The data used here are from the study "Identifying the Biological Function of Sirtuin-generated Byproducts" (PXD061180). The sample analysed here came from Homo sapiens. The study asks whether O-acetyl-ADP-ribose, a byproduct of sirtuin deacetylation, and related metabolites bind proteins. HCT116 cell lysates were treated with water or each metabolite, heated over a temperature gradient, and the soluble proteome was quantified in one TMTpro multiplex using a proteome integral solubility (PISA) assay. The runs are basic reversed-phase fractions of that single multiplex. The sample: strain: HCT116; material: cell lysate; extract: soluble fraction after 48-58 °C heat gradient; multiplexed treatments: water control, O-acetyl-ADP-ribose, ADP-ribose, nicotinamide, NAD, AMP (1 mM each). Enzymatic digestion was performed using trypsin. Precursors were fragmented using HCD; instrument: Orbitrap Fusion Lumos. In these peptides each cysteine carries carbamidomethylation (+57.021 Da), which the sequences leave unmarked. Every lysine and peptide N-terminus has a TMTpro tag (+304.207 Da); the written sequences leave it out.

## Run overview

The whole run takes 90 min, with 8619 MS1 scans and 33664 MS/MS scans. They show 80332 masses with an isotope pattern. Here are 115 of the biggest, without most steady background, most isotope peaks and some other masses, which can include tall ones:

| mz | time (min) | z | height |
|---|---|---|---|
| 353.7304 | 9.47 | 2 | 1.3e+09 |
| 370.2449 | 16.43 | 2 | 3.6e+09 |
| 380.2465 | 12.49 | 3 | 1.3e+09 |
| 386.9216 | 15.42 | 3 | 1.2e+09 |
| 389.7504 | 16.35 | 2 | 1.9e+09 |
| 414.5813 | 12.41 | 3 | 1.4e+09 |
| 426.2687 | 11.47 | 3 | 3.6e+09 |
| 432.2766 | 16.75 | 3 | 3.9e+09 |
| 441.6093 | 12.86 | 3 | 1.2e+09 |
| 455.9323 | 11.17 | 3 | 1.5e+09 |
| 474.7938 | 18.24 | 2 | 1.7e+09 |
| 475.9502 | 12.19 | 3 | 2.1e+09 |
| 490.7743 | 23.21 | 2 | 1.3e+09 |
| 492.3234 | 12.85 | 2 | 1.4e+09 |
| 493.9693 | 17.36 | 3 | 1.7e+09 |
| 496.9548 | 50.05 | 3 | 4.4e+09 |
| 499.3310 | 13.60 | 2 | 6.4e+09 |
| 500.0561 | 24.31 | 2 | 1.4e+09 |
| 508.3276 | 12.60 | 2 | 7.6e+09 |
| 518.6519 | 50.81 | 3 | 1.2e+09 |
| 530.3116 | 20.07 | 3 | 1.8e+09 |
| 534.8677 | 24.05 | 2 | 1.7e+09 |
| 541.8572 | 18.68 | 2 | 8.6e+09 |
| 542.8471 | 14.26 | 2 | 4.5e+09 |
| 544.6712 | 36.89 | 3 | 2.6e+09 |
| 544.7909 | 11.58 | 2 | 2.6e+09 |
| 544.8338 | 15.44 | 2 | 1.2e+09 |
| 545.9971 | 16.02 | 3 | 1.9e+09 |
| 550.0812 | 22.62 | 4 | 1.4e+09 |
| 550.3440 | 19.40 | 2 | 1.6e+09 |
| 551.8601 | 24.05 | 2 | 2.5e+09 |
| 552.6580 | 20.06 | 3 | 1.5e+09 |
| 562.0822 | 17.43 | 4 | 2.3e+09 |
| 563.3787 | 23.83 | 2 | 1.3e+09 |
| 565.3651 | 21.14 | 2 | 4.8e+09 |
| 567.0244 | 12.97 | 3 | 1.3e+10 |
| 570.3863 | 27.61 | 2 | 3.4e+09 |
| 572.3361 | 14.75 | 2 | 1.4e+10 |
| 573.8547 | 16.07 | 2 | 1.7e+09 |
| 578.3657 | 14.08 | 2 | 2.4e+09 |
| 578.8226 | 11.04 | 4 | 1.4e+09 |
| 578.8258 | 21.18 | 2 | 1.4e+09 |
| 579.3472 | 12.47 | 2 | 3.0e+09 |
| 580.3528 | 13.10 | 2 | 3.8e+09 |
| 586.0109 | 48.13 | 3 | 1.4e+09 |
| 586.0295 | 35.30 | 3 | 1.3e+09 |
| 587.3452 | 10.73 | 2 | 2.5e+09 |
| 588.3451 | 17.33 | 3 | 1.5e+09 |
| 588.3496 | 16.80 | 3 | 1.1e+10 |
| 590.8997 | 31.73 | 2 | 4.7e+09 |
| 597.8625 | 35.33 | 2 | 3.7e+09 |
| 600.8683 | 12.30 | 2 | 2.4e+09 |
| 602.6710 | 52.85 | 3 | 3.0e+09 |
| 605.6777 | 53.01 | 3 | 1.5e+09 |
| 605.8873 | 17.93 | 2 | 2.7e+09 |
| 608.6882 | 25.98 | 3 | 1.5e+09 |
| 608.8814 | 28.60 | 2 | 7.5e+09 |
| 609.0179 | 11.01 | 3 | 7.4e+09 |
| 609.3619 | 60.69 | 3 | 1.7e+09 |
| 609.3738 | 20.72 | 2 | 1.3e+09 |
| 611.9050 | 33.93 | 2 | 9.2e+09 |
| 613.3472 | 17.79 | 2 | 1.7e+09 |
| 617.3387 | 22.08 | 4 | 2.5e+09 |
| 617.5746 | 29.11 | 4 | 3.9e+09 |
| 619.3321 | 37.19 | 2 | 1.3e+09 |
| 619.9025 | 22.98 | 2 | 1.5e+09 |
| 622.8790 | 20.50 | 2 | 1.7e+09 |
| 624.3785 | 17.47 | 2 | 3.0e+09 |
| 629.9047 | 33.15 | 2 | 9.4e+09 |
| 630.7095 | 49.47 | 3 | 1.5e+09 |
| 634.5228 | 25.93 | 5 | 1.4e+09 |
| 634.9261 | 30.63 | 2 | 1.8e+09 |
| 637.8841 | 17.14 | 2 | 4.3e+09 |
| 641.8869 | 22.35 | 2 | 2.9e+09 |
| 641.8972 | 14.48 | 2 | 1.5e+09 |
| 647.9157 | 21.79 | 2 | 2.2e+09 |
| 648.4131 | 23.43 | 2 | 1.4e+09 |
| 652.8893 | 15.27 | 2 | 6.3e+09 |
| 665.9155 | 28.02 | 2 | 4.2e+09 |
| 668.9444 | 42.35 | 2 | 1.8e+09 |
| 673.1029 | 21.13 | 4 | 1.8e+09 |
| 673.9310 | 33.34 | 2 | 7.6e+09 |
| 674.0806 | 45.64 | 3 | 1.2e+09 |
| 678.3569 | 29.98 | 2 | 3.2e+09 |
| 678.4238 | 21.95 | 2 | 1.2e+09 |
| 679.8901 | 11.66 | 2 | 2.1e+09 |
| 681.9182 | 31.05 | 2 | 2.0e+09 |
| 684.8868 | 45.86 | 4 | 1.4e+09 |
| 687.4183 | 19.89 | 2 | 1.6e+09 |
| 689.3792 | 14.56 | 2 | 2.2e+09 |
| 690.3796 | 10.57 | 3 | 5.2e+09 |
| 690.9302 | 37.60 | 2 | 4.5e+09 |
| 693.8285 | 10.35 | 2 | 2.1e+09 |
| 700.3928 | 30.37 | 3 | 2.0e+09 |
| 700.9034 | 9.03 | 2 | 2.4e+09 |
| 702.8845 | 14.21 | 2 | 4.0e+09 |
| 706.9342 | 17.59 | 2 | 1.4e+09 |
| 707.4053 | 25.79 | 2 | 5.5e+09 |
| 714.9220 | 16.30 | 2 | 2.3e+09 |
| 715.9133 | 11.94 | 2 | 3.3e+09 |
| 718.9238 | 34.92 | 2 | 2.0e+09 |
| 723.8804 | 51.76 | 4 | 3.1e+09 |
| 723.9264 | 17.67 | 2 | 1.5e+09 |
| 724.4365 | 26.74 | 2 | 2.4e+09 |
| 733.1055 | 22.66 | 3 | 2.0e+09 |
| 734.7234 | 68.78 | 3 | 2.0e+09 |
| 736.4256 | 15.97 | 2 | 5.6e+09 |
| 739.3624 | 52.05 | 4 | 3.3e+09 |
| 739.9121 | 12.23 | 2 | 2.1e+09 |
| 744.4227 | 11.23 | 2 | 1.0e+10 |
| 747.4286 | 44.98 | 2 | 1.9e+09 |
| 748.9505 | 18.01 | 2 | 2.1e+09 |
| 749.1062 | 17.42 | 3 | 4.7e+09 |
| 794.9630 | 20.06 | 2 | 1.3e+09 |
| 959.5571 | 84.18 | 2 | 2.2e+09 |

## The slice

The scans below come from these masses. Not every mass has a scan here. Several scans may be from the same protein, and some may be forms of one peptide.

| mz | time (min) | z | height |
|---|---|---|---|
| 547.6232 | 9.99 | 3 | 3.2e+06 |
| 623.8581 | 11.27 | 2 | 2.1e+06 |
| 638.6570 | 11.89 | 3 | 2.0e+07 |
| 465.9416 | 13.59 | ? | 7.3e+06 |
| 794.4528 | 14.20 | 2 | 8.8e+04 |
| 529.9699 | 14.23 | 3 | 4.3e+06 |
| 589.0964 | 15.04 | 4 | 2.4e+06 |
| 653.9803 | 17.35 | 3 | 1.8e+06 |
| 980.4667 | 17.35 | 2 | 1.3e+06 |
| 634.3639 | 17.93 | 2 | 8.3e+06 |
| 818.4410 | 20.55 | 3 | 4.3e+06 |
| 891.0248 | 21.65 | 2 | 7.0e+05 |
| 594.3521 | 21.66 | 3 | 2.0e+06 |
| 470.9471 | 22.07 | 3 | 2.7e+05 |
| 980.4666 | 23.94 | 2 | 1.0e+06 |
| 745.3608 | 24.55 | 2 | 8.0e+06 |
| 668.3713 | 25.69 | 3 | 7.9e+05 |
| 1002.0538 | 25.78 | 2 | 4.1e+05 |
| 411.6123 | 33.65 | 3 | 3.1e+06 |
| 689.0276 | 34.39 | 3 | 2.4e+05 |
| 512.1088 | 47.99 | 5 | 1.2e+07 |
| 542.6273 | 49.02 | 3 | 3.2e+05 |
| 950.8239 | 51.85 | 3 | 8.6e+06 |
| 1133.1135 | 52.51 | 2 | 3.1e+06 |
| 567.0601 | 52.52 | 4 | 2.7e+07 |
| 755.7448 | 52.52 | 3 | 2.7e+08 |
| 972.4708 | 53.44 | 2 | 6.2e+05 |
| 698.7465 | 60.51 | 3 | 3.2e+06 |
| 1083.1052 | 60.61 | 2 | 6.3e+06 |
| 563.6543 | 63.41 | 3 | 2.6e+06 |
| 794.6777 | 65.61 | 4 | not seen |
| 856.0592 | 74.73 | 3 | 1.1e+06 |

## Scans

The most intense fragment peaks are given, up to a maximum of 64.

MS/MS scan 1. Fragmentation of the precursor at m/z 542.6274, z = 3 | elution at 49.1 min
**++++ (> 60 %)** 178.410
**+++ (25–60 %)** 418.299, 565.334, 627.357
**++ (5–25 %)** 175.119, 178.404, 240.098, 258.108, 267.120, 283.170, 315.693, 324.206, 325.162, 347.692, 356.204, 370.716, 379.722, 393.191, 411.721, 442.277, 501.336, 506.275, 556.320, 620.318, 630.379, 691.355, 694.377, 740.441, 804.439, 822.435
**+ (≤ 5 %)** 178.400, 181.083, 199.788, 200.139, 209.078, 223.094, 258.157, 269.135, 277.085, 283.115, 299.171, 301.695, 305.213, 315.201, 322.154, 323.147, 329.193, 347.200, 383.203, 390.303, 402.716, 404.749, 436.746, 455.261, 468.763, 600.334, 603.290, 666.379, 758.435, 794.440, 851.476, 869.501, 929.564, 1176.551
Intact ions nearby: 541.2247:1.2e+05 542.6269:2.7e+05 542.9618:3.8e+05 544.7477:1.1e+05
Interpretation: LM[+15.9949]EQLANLAM[+15.9949]R
Conf.: 0.80
Runners-up: LM[+15.9949]EQLANIAM[+15.9949]R 0.15
Leucine and isoleucine cannot be told apart here.
Explained peaks, taking the likeliest candidate: 175.119 y1, 258.157 y2-CH4SO, 299.171 int LAN, 305.213 whole tag, 322.154 y2, 329.193 y3-CH4SO, 390.303 a1, 393.191 y3, 418.299 b1, 442.277 y4-CH4SO, 501.336 b2-CH4SO, 506.275 y4, 556.320 y5-CH4SO, 565.334 b2, 603.290 y5-NH3, 620.318 y5, 627.357 y6-CH4SO, 630.379 b3-CH4SO, 666.379 a3, 691.355 y6, 694.377 b3, 740.441 y7-CH4SO, 758.435 b4-CH4SO, 794.440 a4, 804.439 y7, 822.435 b4

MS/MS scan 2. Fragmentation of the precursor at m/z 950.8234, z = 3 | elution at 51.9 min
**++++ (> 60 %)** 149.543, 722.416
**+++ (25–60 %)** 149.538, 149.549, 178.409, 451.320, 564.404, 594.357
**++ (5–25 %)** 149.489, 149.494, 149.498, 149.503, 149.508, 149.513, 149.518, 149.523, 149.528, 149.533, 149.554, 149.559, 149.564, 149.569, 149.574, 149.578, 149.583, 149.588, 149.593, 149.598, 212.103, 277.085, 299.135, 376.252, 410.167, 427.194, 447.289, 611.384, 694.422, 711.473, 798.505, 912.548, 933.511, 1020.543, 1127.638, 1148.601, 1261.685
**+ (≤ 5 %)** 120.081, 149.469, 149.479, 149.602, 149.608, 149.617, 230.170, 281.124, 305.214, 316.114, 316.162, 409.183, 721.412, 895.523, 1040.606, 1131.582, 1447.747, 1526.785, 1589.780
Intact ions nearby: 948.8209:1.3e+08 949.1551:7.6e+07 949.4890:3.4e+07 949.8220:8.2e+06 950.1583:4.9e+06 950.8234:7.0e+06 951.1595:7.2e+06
Interpretation: AAFQPNSQIGEEM[+15.9949]SQNSFIK
Conf.: 0.99
Runners-up: n/a
Explained peaks: 120.081 immonium F, 212.103 int PN, 277.085 int EM[+15.9949], 281.124 int PNS-H2O, 299.135 int PNS, 305.214 whole tag, 316.114 int GEE, 376.252 b1, 427.194 int QPNS, 447.289 b2, 451.320 y1, 564.404 y2, 594.357 b3, 694.422 a4, 711.473 y3, 722.416 b4, 798.505 y4, 895.523 y5-NH3, 912.548 y5, 933.511 b6, 1020.543 b7, 1040.606 y6, 1127.638 y7, 1131.582 b8-NH3, 1148.601 b8, 1261.685 b9, 1447.747 b11, 1589.780 y11

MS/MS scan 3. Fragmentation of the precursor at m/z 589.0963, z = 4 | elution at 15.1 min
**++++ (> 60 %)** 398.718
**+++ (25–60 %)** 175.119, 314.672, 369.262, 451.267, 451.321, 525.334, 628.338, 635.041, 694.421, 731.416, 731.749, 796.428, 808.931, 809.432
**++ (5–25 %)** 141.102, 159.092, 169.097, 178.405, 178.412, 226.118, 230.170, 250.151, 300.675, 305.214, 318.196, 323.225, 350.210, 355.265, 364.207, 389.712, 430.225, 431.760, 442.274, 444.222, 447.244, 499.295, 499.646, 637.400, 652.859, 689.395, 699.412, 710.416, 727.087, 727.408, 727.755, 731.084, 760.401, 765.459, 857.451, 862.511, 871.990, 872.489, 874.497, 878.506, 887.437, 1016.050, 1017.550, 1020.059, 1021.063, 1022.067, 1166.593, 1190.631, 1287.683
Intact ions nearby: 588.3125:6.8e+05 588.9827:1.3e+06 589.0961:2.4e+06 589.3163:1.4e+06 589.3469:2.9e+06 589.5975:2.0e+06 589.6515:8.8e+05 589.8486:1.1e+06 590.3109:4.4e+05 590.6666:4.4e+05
Interpretation: KPSQPPPRPPPDYLR
Conf.: 0.99
Runners-up: n/a
Explained peaks: 175.119 y1, 305.214 whole tag, 369.262 b1 2+, 451.267 y3, 499.646 b8 3+, 525.334 b4 2+, 635.041 b12 3+, 652.859 y11 2+, 689.395 b13 3+, 727.087 b14 3+, 760.401 y6, 808.931 y14 2+, 809.432 y14 2+ iso1, 857.451 y7, 1190.631 y10-NH3, 1287.683 y11-NH3

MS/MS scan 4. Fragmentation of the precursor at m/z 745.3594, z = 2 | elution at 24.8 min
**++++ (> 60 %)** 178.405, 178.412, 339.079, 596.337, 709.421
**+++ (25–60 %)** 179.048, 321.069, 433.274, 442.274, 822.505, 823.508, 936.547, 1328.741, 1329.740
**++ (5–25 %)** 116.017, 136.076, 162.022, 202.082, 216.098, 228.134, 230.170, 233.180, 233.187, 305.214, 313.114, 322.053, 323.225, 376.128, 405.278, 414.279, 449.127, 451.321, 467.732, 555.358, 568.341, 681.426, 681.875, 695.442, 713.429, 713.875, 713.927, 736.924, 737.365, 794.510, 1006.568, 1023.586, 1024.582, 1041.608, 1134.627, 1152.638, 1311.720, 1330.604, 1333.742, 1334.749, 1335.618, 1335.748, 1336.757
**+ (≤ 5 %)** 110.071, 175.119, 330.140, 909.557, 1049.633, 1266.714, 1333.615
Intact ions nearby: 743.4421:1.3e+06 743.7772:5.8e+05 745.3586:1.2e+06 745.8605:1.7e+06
Interpretation: QYLINSQCC
Conf.: 0.99
Runners-up: n/a
Explained peaks: 136.076 immonium Y, 179.048 y1, 305.214 whole tag, 321.069 y2-H2O, 330.140 int NSQ, 339.079 y2, 376.128 int SQC, 405.278 a1, 433.274 b1, 449.127 y3-H2O, 568.341 a2, 596.337 b2, 681.426 a3, 709.421 b3, 794.510 a4, 822.505 b4, 936.547 b5, 1023.586 b6

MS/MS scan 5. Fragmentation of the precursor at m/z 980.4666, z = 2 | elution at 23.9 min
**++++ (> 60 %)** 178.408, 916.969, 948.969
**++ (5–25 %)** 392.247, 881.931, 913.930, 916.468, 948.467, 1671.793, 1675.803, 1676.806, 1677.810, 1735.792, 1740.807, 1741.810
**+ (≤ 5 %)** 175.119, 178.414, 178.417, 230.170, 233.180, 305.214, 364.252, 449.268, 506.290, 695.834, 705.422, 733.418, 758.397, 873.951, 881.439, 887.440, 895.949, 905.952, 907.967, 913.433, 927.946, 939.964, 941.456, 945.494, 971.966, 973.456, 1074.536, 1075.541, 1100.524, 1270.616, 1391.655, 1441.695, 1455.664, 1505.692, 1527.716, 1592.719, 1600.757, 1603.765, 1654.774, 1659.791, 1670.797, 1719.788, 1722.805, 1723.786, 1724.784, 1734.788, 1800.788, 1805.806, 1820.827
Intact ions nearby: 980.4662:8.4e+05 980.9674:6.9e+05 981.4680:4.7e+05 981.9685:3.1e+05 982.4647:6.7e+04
Interpretation: SGGGGLM[+15.9949]EEM[+15.9949]NAMLAR
Conf.: 0.40
Runners-up: SGGGGLM[+15.9949]EEMNAM[+15.9949]LAR 0.35; SGGGGLMEEM[+15.9949]NAM[+15.9949]LAR 0.15
The peaks do not settle the modification site.
Explained peaks, taking the likeliest candidate: 175.119 y1, 305.214 whole tag, 364.252 a1, 392.247 b1, 449.268 b2, 506.290 b3, 705.422 a6, 733.418 b6, 758.397 y7-CH4SO, 887.440 y8-CH4SO, 945.494 b8-CH4SO, 948.467 precursor-CH4SO 2+, 1074.536 b9-CH4SO, 1075.541 b9-CH4SO iso1

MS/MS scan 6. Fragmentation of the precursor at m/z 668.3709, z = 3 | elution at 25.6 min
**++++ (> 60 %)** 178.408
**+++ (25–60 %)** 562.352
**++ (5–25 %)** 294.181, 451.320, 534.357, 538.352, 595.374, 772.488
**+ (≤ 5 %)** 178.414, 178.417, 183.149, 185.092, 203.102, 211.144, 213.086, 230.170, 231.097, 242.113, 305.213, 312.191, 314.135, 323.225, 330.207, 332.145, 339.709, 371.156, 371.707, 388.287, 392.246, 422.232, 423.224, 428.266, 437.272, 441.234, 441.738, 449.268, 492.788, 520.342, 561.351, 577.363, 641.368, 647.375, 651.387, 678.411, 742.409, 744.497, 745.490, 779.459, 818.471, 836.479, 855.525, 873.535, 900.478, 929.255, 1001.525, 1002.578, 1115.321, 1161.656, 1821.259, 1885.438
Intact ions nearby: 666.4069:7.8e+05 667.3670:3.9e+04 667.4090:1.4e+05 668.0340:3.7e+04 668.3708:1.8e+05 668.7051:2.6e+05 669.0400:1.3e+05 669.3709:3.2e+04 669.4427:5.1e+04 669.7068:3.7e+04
Interpretation: SGIPITETGTM[+15.9949]GSK
Conf.: 0.99
Runners-up: n/a
Explained peaks: 183.149 int IP-CO, 203.102 int TE-CO, 211.144 int IP, 213.086 int TE-H2O, 231.097 int TE, 294.181 int PIT-H2O, 305.213 whole tag, 312.191 int PIT, 314.135 int TET-H2O, 332.145 int TET, 339.709 y4-CH4SO 2+, 371.707 y4 2+, 392.246 b1, 422.232 y5 2+, 441.234 int PITE, 441.738 y6-H2O 2+, 449.268 b2, 451.320 y1, 520.342 y2-H2O, 534.357 a3, 538.352 y2, 562.352 b3, 577.363 y3-H2O, 595.374 y3, 678.411 y4-CH4SO, 742.409 y4, 744.497 a5, 772.488 b5, 779.459 y5-CH4SO, 836.479 y6-CH4SO, 855.525 b6-H2O, 873.535 b6, 900.478 y6, 1001.525 y7, 1002.578 b7

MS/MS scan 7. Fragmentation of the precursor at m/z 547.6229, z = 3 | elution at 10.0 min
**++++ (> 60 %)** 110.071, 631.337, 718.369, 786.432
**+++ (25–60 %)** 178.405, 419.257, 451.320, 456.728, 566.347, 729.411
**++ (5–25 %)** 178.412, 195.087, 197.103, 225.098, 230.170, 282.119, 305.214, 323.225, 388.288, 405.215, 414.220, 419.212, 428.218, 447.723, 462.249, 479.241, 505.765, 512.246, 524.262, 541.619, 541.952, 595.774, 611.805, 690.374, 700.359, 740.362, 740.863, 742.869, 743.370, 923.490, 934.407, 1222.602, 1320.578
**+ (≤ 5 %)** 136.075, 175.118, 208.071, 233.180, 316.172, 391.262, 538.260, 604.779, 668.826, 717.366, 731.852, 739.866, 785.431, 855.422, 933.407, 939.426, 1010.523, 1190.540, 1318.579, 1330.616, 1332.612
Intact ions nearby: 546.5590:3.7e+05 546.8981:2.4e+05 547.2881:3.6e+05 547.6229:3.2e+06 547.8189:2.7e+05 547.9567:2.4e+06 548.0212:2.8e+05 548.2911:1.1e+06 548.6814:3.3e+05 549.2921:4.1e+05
Interpretation: NPDSHGYDK
Conf.: 0.99
Runners-up: n/a
Explained peaks: 110.071 immonium H, 136.075 immonium Y, 195.087 int HG, 197.103 int SH-CO, 225.098 int SH, 282.119 int SHG, 305.214 whole tag, 391.262 a1, 419.212 b5-H2O 2+, 419.257 b1, 428.218 b5 2+, 447.723 b6-H2O 2+, 451.320 y1, 456.728 b6 2+, 462.249 y5 2+, 505.765 y6 2+, 538.260 b7 2+, 541.619 precursor-H2O 3+, 541.952 precursor-NH3 3+, 566.347 y2, 595.774 b8 2+, 611.805 y8 2+, 631.337 b3, 690.374 a4, 700.359 b4-H2O, 718.369 b4, 729.411 y3, 786.432 y4, 855.422 b5, 923.490 y5, 1010.523 y6, 1190.540 b8, 1222.602 y8

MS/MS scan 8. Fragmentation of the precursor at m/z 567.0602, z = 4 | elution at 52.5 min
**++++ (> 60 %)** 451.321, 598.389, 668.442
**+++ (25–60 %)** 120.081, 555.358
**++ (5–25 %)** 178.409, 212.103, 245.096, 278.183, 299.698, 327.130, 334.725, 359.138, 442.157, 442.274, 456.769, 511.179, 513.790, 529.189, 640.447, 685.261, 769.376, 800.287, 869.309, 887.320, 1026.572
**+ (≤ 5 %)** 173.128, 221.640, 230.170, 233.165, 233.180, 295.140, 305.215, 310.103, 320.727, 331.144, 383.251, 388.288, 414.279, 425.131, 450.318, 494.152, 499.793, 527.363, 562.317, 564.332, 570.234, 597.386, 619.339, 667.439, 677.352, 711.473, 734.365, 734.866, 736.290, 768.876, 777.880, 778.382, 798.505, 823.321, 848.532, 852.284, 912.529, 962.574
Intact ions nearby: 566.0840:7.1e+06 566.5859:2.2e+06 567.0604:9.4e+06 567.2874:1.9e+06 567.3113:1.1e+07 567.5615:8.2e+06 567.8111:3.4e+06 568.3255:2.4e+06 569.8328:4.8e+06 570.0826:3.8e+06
Interpretation: HLIPM[+15.9949]NPNDDSLFK
Conf.: 0.99
Runners-up: n/a
Explained peaks: 120.081 immonium F, 212.103 int NP, 221.640 b1 2+, 245.096 int PM[+15.9949], 278.183 b2 2+, 299.698 y2 2+, 305.215 whole tag, 327.130 int PND, 334.725 b3 2+, 359.138 int PM[+15.9949]N, 383.251 b4 2+, 414.279 a1, 442.157 int PNDD, 442.274 b1, 451.321 y1, 456.769 b5 2+, 513.790 b6 2+, 527.363 a2, 529.189 int PNDDS, 555.358 b2, 562.317 b7 2+, 570.234 int PM[+15.9949]NPN, 598.389 y2, 619.339 b8 2+, 640.447 a3, 668.442 b3, 677.352 y9 2+, 685.261 int PM[+15.9949]NPND, 711.473 y3, 734.365 b10 2+, 734.866 b10 2+ iso1, 768.876 b11-H2O 2+, 769.376 b11-H2O 2+ iso1, 777.880 b11 2+, 778.382 b11 2+ iso1, 798.505 y4, 848.532 b5-CH4SO, 912.529 b5, 962.574 b6-CH4SO, 1026.572 b6

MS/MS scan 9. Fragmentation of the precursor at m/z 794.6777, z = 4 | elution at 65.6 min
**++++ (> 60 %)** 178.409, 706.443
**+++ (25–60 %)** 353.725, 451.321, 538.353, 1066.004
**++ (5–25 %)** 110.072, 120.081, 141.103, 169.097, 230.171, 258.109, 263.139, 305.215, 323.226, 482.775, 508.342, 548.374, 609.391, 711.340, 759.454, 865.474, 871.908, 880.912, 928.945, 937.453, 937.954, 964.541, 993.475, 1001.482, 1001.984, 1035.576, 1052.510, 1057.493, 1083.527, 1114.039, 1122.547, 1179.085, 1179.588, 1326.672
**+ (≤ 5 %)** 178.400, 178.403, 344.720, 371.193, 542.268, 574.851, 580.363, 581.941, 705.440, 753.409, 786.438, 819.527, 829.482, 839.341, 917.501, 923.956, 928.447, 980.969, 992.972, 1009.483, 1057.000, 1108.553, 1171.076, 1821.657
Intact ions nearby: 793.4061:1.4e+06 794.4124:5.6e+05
Interpretation: NGPGFHNDIDSNSTIQEILIPASK
Conf.: 0.90
Runners-up: n/a
Explained peaks: 110.072 immonium H, 120.081 immonium F, 141.103 int PA-CO, 169.097 int PA, 258.109 int QE, 305.215 whole tag, 344.720 y4-H2O 2+, 353.725 y4 2+, 371.193 int IQE, 451.321 y1, 538.353 y2, 609.391 y3, 706.443 y4, 819.527 y5, 871.908 b14-H2O 2+, 880.912 b14 2+, 928.447 b15-H2O 2+, 928.945 b15-NH3 2+, 937.453 b15 2+, 937.954 b15 2+ iso1, 992.972 b16-NH3 2+, 993.475 b16-NH3 2+ iso1, 1001.482 b16 2+, 1001.984 b16 2+ iso1, 1057.000 b17-H2O 2+, 1057.493 b17-NH3 2+, 1066.004 b17 2+, 1114.039 b18-NH3 2+, 1122.547 b18 2+, 1179.085 b19 2+, 1179.588 b19 2+ iso1

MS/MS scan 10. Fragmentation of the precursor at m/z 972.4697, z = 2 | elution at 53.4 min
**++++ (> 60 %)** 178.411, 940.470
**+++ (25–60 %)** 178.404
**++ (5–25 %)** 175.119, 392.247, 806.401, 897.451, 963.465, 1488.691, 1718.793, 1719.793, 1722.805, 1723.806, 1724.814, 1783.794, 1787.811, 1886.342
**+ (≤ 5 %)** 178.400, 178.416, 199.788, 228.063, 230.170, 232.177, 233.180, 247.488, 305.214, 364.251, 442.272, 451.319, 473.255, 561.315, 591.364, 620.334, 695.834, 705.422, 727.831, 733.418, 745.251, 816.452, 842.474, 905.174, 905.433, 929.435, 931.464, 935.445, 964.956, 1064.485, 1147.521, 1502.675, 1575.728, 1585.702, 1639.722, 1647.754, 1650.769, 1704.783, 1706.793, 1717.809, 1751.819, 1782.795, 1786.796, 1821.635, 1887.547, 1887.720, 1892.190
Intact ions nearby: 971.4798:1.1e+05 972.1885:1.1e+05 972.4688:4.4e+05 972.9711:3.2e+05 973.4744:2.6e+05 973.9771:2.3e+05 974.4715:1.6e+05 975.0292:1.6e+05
Interpretation: SGGGGLM[+15.9949]EEMNAMLAR
Conf.: 0.90
Runners-up: n/a
Explained peaks: 175.119 y1, 305.214 whole tag, 364.251 a1, 392.247 b1, 473.255 y4-NH3, 561.315 y5, 620.334 b5, 705.422 a6, 733.418 b6, 806.401 y7, 816.452 b7-CH4SO, 935.445 y8, 940.470 precursor-CH4SO 2+, 963.465 precursor-H2O 2+, 1064.485 y9, 1147.521 y10-CH4SO, 1488.691 y15-CH4SO, 1585.702 b13, 1751.819 b15-H2O

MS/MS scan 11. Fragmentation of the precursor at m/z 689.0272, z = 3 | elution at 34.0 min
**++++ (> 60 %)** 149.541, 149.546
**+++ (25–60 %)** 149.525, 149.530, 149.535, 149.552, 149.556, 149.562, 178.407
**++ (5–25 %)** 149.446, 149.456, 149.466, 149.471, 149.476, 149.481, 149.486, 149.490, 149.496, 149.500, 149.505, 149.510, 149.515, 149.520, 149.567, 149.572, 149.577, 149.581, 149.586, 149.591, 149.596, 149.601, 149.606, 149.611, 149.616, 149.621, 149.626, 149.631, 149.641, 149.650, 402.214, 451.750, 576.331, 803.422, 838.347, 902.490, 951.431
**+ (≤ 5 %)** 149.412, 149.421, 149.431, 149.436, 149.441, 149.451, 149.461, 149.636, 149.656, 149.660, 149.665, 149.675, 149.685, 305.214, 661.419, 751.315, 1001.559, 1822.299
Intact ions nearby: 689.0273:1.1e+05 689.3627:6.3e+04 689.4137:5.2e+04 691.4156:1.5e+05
Interpretation: ATPDGGVVLISGTGSNCR
Conf.: 0.85
Runners-up: anything else 0.15
Explained peaks: 305.214 whole tag, 751.315 y7, 803.422 b6, 838.347 y8, 902.490 b7, 951.431 y9, 1001.559 b8

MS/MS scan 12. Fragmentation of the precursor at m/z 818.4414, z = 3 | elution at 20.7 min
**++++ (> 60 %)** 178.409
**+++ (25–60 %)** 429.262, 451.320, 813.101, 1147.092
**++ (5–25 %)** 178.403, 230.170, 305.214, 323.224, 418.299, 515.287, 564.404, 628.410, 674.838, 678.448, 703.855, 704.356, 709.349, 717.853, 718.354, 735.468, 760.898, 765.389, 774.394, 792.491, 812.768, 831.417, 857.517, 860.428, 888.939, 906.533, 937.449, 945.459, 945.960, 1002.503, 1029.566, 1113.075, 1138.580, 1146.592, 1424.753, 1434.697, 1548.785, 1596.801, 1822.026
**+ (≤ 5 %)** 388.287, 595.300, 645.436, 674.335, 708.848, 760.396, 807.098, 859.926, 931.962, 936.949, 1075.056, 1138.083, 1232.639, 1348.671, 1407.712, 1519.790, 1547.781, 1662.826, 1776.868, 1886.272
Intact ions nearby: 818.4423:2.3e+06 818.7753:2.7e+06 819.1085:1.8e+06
Interpretation: IARPDGDCASSLNGGNIK
Conf.: 0.99
Runners-up: n/a
Explained peaks: 305.214 whole tag, 323.224 b3 2+, 418.299 b1, 429.262 b5 2+, 451.320 y1, 515.287 b7 2+, 564.404 y2, 595.300 b8 2+, 628.410 b3-NH3, 645.436 b3, 674.335 b10 2+, 678.448 y3, 708.848 b11-H2O 2+, 709.349 b11-H2O 2+ iso1, 717.853 b11 2+, 718.354 b11 2+ iso1, 735.468 y4, 765.389 b12-H2O 2+, 774.394 b12 2+, 792.491 y5, 812.768 precursor-NH3 3+, 813.101 precursor-NH3 3+ iso1, 831.417 b13 2+, 857.517 b5, 859.926 b14 2+, 860.428 b14 2+ iso1, 906.533 y6, 936.949 b16-NH3 2+, 937.449 b16-NH3 2+ iso1, 945.459 b16 2+, 945.960 b16 2+ iso1, 1029.566 b7, 1407.712 y11-NH3, 1424.753 y11, 1434.697 b11, 1519.790 a12, 1547.781 b12, 1548.785 b12 iso1, 1596.801 y13

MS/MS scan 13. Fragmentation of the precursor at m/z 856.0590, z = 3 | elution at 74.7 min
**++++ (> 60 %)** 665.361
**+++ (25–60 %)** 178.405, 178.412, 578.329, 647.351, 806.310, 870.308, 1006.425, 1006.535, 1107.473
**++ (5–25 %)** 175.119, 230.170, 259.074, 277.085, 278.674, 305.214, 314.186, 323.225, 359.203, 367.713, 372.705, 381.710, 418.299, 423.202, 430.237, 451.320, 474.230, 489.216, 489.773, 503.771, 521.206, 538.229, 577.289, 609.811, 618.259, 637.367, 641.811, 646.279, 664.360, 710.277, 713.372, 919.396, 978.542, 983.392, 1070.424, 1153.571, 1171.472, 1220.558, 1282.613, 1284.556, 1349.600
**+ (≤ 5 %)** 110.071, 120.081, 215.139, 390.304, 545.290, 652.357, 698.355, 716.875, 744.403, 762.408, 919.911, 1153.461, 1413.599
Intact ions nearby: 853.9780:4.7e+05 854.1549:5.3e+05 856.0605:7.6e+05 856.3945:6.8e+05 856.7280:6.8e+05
Interpretation: ICSPPFM[+15.9949]ELTSLCGDDTM[+15.9949]R
Conf.: 0.99
Runners-up: n/a
Explained peaks: 120.081 immonium F, 175.119 y1, 215.139 int LT, 259.074 int M[+15.9949]E-H2O, 277.085 int M[+15.9949]E, 305.214 whole tag, 359.203 y3-CH4SO, 390.304 a1, 418.299 b1, 423.202 y3, 474.230 y4-CH4SO, 489.216 int PPFM[+15.9949], 521.206 y4-NH3, 538.229 y4, 578.329 b2, 618.259 int PPFM[+15.9949]E, 637.367 a3, 646.279 y6-CH4SO, 647.351 b3-H2O, 665.361 b3, 710.277 y6, 744.403 b4-H2O, 762.408 b4, 806.310 y7-CH4SO, 870.308 y7, 919.396 y8-CH4SO, 978.542 a6, 983.392 y8, 1006.425 y9-CH4SO, 1006.535 b6, 1070.424 y9, 1107.473 y10-CH4SO, 1153.461 y10-H2O, 1153.571 b7, 1171.472 y10, 1220.558 y11-CH4SO, 1282.613 b8, 1284.556 y11, 1349.600 y12-CH4SO, 1413.599 y12

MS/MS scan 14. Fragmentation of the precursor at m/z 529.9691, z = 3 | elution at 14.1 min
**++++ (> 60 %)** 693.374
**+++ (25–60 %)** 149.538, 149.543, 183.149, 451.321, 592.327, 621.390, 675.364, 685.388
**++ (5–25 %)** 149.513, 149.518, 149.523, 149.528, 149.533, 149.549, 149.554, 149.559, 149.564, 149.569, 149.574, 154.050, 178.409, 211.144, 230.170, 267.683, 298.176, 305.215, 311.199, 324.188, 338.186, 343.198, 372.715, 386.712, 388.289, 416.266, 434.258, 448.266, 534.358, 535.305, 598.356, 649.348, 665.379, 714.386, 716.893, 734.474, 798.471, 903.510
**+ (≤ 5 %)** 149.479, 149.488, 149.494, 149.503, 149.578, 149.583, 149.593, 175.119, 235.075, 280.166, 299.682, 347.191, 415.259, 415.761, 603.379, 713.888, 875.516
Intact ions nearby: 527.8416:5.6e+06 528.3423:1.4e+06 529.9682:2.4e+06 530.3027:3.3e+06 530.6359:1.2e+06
Interpretation: ETGTPISM[+15.9949]K
Conf.: 0.99
Runners-up: n/a
Explained peaks: 267.683 y2-CH4SO 2+, 280.166 int PIS-H2O, 298.176 int PIS, 299.682 y2 2+, 305.215 whole tag, 311.199 y3-CH4SO 2+, 343.198 y3 2+, 416.266 y5-CH4SO 2+, 434.258 b1, 448.266 y5 2+, 451.321 y1, 534.358 y2-CH4SO, 535.305 b2, 592.327 b3, 598.356 y2, 621.390 y3-CH4SO, 665.379 a4, 675.364 b4-H2O, 685.388 y3, 693.374 b4, 734.474 y4-CH4SO, 798.471 y4, 875.516 a6, 903.510 b6

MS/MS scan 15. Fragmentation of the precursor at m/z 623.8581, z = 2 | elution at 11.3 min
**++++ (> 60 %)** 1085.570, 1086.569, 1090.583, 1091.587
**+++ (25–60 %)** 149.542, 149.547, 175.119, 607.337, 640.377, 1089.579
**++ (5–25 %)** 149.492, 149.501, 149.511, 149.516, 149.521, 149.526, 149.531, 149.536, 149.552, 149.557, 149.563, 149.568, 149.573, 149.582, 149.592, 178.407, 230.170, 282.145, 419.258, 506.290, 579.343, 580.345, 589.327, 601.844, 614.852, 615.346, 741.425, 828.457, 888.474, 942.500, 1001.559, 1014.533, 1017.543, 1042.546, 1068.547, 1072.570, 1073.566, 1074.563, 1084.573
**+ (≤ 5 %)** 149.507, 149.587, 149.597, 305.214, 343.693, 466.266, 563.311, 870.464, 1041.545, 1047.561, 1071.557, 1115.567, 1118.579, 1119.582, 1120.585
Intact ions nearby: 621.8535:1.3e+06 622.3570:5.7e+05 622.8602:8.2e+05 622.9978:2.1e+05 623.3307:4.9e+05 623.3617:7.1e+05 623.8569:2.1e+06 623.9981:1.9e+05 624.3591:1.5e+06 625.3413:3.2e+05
Interpretation: NSTPPSLAR
Conf.: 0.99
Runners-up: n/a
Explained peaks: 175.119 y1, 305.214 whole tag, 419.258 b1, 506.290 b2, 579.343 a3, 589.327 b3-H2O, 607.337 b3, 614.852 precursor-H2O 2+, 615.346 precursor-NH3 2+, 640.377 y6, 741.425 y7, 828.457 y8, 870.464 b6-H2O, 888.474 b6, 1001.559 b7

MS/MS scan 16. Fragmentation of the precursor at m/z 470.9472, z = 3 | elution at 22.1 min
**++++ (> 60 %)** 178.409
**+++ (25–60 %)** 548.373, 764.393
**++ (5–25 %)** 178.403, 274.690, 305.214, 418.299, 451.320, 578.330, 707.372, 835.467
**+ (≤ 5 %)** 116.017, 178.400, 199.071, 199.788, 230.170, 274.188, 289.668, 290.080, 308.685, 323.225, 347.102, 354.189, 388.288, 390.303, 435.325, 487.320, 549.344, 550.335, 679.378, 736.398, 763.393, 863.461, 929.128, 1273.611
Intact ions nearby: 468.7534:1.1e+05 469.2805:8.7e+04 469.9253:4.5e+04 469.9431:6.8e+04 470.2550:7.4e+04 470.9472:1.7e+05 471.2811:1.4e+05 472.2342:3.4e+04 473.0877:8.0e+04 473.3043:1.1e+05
Interpretation: LCEGVPK
Conf.: 0.99
Runners-up: n/a
Explained peaks: 274.690 y2 2+, 290.080 int CE, 305.214 whole tag, 347.102 int CEG, 390.303 a1, 418.299 b1, 451.320 y1, 548.373 y2, 550.335 a2, 578.330 b2, 679.378 a3, 707.372 b3, 736.398 a4, 764.393 b4, 835.467 a5, 863.461 b5

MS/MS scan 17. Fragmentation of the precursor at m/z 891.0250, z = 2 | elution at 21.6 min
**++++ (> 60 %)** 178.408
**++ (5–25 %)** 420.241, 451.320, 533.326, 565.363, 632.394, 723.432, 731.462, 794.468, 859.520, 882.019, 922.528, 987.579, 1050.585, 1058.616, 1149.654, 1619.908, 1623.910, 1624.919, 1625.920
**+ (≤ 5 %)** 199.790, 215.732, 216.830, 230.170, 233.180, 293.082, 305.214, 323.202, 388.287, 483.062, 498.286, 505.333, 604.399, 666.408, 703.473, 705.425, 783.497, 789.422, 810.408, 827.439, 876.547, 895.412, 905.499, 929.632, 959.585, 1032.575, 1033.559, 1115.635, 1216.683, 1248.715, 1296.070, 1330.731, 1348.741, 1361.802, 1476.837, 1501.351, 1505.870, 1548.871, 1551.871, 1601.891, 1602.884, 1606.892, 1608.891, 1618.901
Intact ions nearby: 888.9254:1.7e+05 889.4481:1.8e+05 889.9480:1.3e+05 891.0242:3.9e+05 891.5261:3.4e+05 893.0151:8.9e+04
Interpretation: DLVVQQAGTNK
Conf.: 0.99
Runners-up: n/a
Explained peaks: 305.214 whole tag, 420.241 b1, 451.320 y1, 505.333 a2, 533.326 b2, 565.363 y2, 604.399 a3, 632.394 b3, 666.408 y3, 705.425 y4-H2O, 723.432 y4, 731.462 b4, 794.468 y5, 859.520 b5, 882.019 precursor-H2O 2+, 905.499 y6-NH3, 922.528 y6, 959.585 a6, 987.579 b6, 1032.575 y7-H2O, 1033.559 y7-NH3, 1050.585 y7, 1058.616 b7, 1115.635 b8, 1149.654 y8, 1216.683 b9, 1248.715 y9, 1330.731 b10, 1361.802 y10

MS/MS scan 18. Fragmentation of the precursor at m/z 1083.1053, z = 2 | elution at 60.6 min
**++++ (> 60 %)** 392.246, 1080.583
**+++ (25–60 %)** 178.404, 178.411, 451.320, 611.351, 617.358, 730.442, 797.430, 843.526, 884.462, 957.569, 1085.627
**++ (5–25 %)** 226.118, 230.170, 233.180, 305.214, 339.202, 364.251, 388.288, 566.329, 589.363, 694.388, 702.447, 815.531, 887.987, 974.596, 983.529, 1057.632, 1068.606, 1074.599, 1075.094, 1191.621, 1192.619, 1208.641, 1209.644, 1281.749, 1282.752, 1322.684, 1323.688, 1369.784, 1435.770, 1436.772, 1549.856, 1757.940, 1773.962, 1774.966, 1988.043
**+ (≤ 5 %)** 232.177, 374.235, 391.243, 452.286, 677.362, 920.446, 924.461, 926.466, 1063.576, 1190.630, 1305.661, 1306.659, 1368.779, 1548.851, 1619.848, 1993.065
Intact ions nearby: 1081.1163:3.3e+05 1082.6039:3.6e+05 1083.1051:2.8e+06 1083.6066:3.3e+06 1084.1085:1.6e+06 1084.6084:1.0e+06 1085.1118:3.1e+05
Interpretation: SPQLLNQPVSWCK
Conf.: 0.99
Runners-up: n/a
Explained peaks: 226.118 int PQ, 305.214 whole tag, 339.202 int PQL, 364.251 a1, 392.246 b1, 451.320 y1, 452.286 int PQLL, 566.329 int PQLLN, 589.363 a3, 611.351 y2, 617.358 b3, 694.388 int PQLLNQ, 702.447 a4, 730.442 b4, 797.430 y3, 815.531 a5, 843.526 b5, 884.462 y4, 957.569 b6, 983.529 y5, 1057.632 a7, 1068.606 b7-NH3, 1074.599 precursor-NH3 2+, 1080.583 y6, 1085.627 b7, 1190.630 y7-H2O, 1191.621 y7-NH3, 1192.619 y7-NH3 iso1, 1208.641 y7, 1209.644 y7 iso1, 1281.749 b9, 1282.752 b9 iso1, 1305.661 y8-NH3, 1306.659 y8-NH3 iso1, 1322.684 y8, 1323.688 y8 iso1, 1368.779 b10, 1369.784 b10 iso1, 1435.770 y9, 1548.851 y10, 1773.962 y12

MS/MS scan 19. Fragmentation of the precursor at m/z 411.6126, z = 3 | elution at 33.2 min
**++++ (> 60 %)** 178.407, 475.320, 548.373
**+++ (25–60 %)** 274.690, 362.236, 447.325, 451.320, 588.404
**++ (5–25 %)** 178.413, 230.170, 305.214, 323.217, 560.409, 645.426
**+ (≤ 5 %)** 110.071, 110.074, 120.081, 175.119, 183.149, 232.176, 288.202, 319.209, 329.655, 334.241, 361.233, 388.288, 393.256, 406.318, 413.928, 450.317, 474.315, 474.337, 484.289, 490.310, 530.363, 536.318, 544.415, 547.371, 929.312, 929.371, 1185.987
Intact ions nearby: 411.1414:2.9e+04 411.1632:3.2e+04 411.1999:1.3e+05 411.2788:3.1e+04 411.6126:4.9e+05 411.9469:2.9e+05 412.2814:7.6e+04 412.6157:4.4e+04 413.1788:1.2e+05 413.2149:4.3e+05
Interpretation: none found

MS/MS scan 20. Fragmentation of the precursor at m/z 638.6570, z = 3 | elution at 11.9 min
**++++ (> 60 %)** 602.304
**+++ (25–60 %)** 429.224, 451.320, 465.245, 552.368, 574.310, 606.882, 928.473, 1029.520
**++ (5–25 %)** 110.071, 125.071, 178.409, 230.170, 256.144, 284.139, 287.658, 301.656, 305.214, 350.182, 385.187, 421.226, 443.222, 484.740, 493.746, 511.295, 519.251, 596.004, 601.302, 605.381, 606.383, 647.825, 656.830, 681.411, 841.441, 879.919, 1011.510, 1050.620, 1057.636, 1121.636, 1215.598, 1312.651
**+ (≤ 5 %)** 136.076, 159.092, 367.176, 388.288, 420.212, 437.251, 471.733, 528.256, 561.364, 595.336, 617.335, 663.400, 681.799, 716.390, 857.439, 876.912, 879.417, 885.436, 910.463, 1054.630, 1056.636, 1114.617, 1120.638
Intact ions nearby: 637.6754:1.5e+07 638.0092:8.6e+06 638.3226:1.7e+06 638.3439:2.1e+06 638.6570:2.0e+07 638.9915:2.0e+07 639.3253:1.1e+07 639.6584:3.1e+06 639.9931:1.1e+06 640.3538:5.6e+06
Interpretation: CHPWTSCETK
Conf.: 0.99
Runners-up: n/a
Explained peaks: 110.071 immonium H, 159.092 immonium W, 256.144 int PW-CO, 284.139 int PW, 301.656 b2 2+, 305.214 whole tag, 350.182 b3 2+, 367.176 int PWT-H2O, 385.187 int PWT, 421.226 y4 2+, 437.251 a1, 443.222 b4 2+, 451.320 y1, 465.245 b1, 484.740 b5-H2O 2+, 493.746 b5 2+, 528.256 b6-H2O 2+, 552.368 y2, 574.310 a2, 602.304 b2, 647.825 y8-H2O 2+, 656.830 y8 2+, 663.400 y3-H2O, 681.411 y3, 681.799 b8 2+, 841.441 y4, 857.439 a4, 885.436 b4, 910.463 y5-H2O, 928.473 y5, 1011.510 y6-H2O, 1029.520 y6, 1215.598 y7, 1312.651 y8

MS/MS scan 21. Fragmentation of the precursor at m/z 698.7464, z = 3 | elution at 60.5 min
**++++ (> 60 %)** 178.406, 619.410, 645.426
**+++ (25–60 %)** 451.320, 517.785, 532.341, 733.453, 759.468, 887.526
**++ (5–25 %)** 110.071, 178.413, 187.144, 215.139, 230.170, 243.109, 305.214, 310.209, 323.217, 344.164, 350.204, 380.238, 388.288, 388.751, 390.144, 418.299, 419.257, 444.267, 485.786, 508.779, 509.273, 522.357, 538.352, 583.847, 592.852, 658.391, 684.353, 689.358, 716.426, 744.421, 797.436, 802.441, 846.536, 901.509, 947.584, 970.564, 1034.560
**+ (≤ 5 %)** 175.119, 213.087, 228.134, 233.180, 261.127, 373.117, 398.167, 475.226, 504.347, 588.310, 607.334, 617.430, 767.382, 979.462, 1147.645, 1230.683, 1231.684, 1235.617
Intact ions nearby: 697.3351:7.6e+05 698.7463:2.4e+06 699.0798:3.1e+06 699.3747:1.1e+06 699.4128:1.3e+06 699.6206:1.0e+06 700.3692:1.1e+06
Interpretation: NLINQM[+15.9949]LTINPAK
Conf.: 0.99
Runners-up: n/a
Explained peaks: 187.144 int LT-CO, 215.139 int LT, 228.134 int IN, 243.109 int NQ, 261.127 int M[+15.9949]L, 305.214 whole tag, 310.209 y3 2+, 390.144 int NQM[+15.9949], 419.257 b1, 451.320 y1, 504.347 a2, 522.357 y2, 532.341 b2, 617.430 a3, 619.410 y3, 645.426 b3, 716.426 y4-NH3, 733.453 y4, 759.468 b4, 846.536 y5, 887.526 b5, 947.584 y6, 970.564 b6-CH4SO, 1034.560 b6, 1147.645 b7, 1230.683 b8-H2O, 1231.684 b8-H2O iso1

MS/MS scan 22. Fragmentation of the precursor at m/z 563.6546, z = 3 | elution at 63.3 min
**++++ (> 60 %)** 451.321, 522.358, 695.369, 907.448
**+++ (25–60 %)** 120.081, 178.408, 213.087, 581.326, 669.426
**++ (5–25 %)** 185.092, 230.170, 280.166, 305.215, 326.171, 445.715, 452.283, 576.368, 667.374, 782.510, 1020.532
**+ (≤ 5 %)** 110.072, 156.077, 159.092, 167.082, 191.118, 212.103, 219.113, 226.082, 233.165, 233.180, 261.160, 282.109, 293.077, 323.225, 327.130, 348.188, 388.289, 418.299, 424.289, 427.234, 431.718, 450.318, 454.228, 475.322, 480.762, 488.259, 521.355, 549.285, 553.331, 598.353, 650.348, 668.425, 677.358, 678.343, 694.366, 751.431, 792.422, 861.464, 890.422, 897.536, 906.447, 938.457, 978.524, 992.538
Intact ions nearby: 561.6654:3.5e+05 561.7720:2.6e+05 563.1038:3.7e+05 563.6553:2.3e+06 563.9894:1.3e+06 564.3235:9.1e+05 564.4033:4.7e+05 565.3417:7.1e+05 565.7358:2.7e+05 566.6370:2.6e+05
Interpretation: FENPDLFAK
Conf.: 0.99
Runners-up: n/a
Explained peaks: 120.081 immonium F, 185.092 int PD-CO, 191.118 int FA-CO, 212.103 int NP, 213.087 int PD, 219.113 int FA, 233.165 int LF-CO, 261.160 int LF, 305.215 whole tag, 326.171 int PDL, 327.130 int NPD, 424.289 a1, 451.321 y1, 452.283 b1, 522.358 y2, 553.331 a2, 581.326 b2, 667.374 a3, 669.426 y3, 677.358 b3-H2O, 678.343 b3-NH3, 695.369 b3, 782.510 y4, 792.422 b4, 890.422 b5-NH3, 897.536 y5, 907.448 b5, 992.538 a6, 1020.532 b6

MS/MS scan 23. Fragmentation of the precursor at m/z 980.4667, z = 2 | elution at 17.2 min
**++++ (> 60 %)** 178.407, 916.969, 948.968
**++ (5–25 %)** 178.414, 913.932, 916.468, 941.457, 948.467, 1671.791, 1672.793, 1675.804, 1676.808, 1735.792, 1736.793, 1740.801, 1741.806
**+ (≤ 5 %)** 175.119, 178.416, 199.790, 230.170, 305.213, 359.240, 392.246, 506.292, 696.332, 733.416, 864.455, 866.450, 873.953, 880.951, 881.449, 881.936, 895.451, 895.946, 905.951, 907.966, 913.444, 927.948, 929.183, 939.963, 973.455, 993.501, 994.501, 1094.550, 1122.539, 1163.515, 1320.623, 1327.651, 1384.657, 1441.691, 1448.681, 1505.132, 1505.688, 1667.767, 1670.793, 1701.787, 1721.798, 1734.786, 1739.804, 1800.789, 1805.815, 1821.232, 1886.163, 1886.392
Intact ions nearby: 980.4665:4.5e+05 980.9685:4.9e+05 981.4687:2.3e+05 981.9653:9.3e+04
Against scan 10, the neutral mass is about 15.99 Da heavier. Recurring here: scan 10's b1, b6 and y1.
Interpretation: SGGGGLMEEM[+15.9949]NAM[+15.9949]LAR
Conf.: 0.90
Runners-up: n/a
Explained peaks: 175.119 y1, 305.213 whole tag, 359.240 y3, 392.246 b1, 506.292 b3, 733.416 b6, 864.455 b7, 948.467 precursor-CH4SO 2+, 993.501 b8, 1094.550 a9, 1122.539 b9, 1163.515 y10-CH4SO

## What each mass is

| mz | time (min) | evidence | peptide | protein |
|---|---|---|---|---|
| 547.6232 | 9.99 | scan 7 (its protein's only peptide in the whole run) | NPDSHGYDK | NDUFB11 (rests on one peptide) |
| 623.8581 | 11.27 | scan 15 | NSTPPSLAR | ZC2HC1A |
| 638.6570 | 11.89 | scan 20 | CHPWTSCETK | CD40 |
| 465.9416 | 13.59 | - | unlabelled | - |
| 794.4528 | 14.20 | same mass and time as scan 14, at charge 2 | ETGTPISM[+15.9949]K | POLA1 |
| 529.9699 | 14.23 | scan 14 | ETGTPISM[+15.9949]K | POLA1 |
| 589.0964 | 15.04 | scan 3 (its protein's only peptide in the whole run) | KPSQPPPRPPPDYLR | ADAM19 (rests on one peptide) |
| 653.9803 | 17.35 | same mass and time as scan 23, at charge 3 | SGGGGLMEEM[+15.9949]NAM[+15.9949]LAR | VASP |
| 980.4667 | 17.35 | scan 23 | SGGGGLMEEM[+15.9949]NAM[+15.9949]LAR | VASP |
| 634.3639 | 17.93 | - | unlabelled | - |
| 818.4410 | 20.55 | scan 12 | IARPDGDCASSLNGGNIK | ZC2HC1A |
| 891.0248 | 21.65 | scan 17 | DLVVQQAGTNK | CD40 |
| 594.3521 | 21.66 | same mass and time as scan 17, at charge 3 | DLVVQQAGTNK | CD40 |
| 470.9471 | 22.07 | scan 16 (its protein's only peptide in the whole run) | LCEGVPK | TBC1D2B (rests on one peptide) |
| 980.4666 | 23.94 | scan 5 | SGGGGLM[+15.9949]EEM[+15.9949]NAMLAR (site uncertain) | VASP |
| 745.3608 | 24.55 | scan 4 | QYLINSQCC | CD40 |
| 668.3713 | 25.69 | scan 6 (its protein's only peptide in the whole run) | SGIPITETGTM[+15.9949]GSK | IMPDH1 (rests on one peptide) |
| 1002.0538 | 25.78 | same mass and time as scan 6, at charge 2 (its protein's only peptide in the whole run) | SGIPITETGTM[+15.9949]GSK | IMPDH1 (rests on one peptide) |
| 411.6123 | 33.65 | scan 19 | unlabelled | - |
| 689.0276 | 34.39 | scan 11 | ATPDGGVVLISGTGSNCR | NAGK |
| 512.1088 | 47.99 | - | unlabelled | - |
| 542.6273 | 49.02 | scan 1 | LM[+15.9949]EQLANLAM[+15.9949]R (I or L uncertain) | TBC1D9B (or a close relative) |
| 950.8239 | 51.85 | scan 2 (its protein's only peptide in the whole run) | AAFQPNSQIGEEM[+15.9949]SQNSFIK | ACIN1 (rests on one peptide) |
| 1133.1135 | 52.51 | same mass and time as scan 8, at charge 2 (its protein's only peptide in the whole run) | HLIPM[+15.9949]NPNDDSLFK | PLS1 (rests on one peptide) |
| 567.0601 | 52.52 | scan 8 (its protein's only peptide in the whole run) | HLIPM[+15.9949]NPNDDSLFK | PLS1 (rests on one peptide) |
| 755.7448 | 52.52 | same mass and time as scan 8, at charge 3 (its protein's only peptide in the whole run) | HLIPM[+15.9949]NPNDDSLFK | PLS1 (rests on one peptide) |
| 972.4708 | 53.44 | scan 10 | SGGGGLM[+15.9949]EEMNAMLAR | VASP |
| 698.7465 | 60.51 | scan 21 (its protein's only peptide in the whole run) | NLINQM[+15.9949]LTINPAK | CAMK2B (or a close relative) (rests on one peptide) |
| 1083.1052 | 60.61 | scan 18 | SPQLLNQPVSWCK | POLA1 |
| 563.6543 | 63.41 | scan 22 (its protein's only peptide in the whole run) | FENPDLFAK | DIAPH2 (rests on one peptide) |
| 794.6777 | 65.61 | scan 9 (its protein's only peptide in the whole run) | NGPGFHNDIDSNSTIQEILIPASK | FUBP3 (rests on one peptide) |
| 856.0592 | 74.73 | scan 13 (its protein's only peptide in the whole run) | ICSPPFM[+15.9949]ELTSLCGDDTM[+15.9949]R | ITPK1 (rests on one peptide) |

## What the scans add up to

- Scans 4, 17 and 20: 3 peptides of Tumor necrosis factor receptor superfamily member 5 (CD40, P25942). These scans cover residues 30-38 and 161-181 of its 277 residues.
- Scans 12 and 15: 2 peptides of Zinc finger C2HC domain-containing protein 1A (ZC2HC1A, Q96GY0). These scans cover residues 242-250 and 269-286 of its 325 residues.
- Scans 14 and 18: 2 peptides of DNA polymerase alpha catalytic subunit (POLA1, P09884). These scans cover residues 403-411 and 503-515 of its 1462 residues.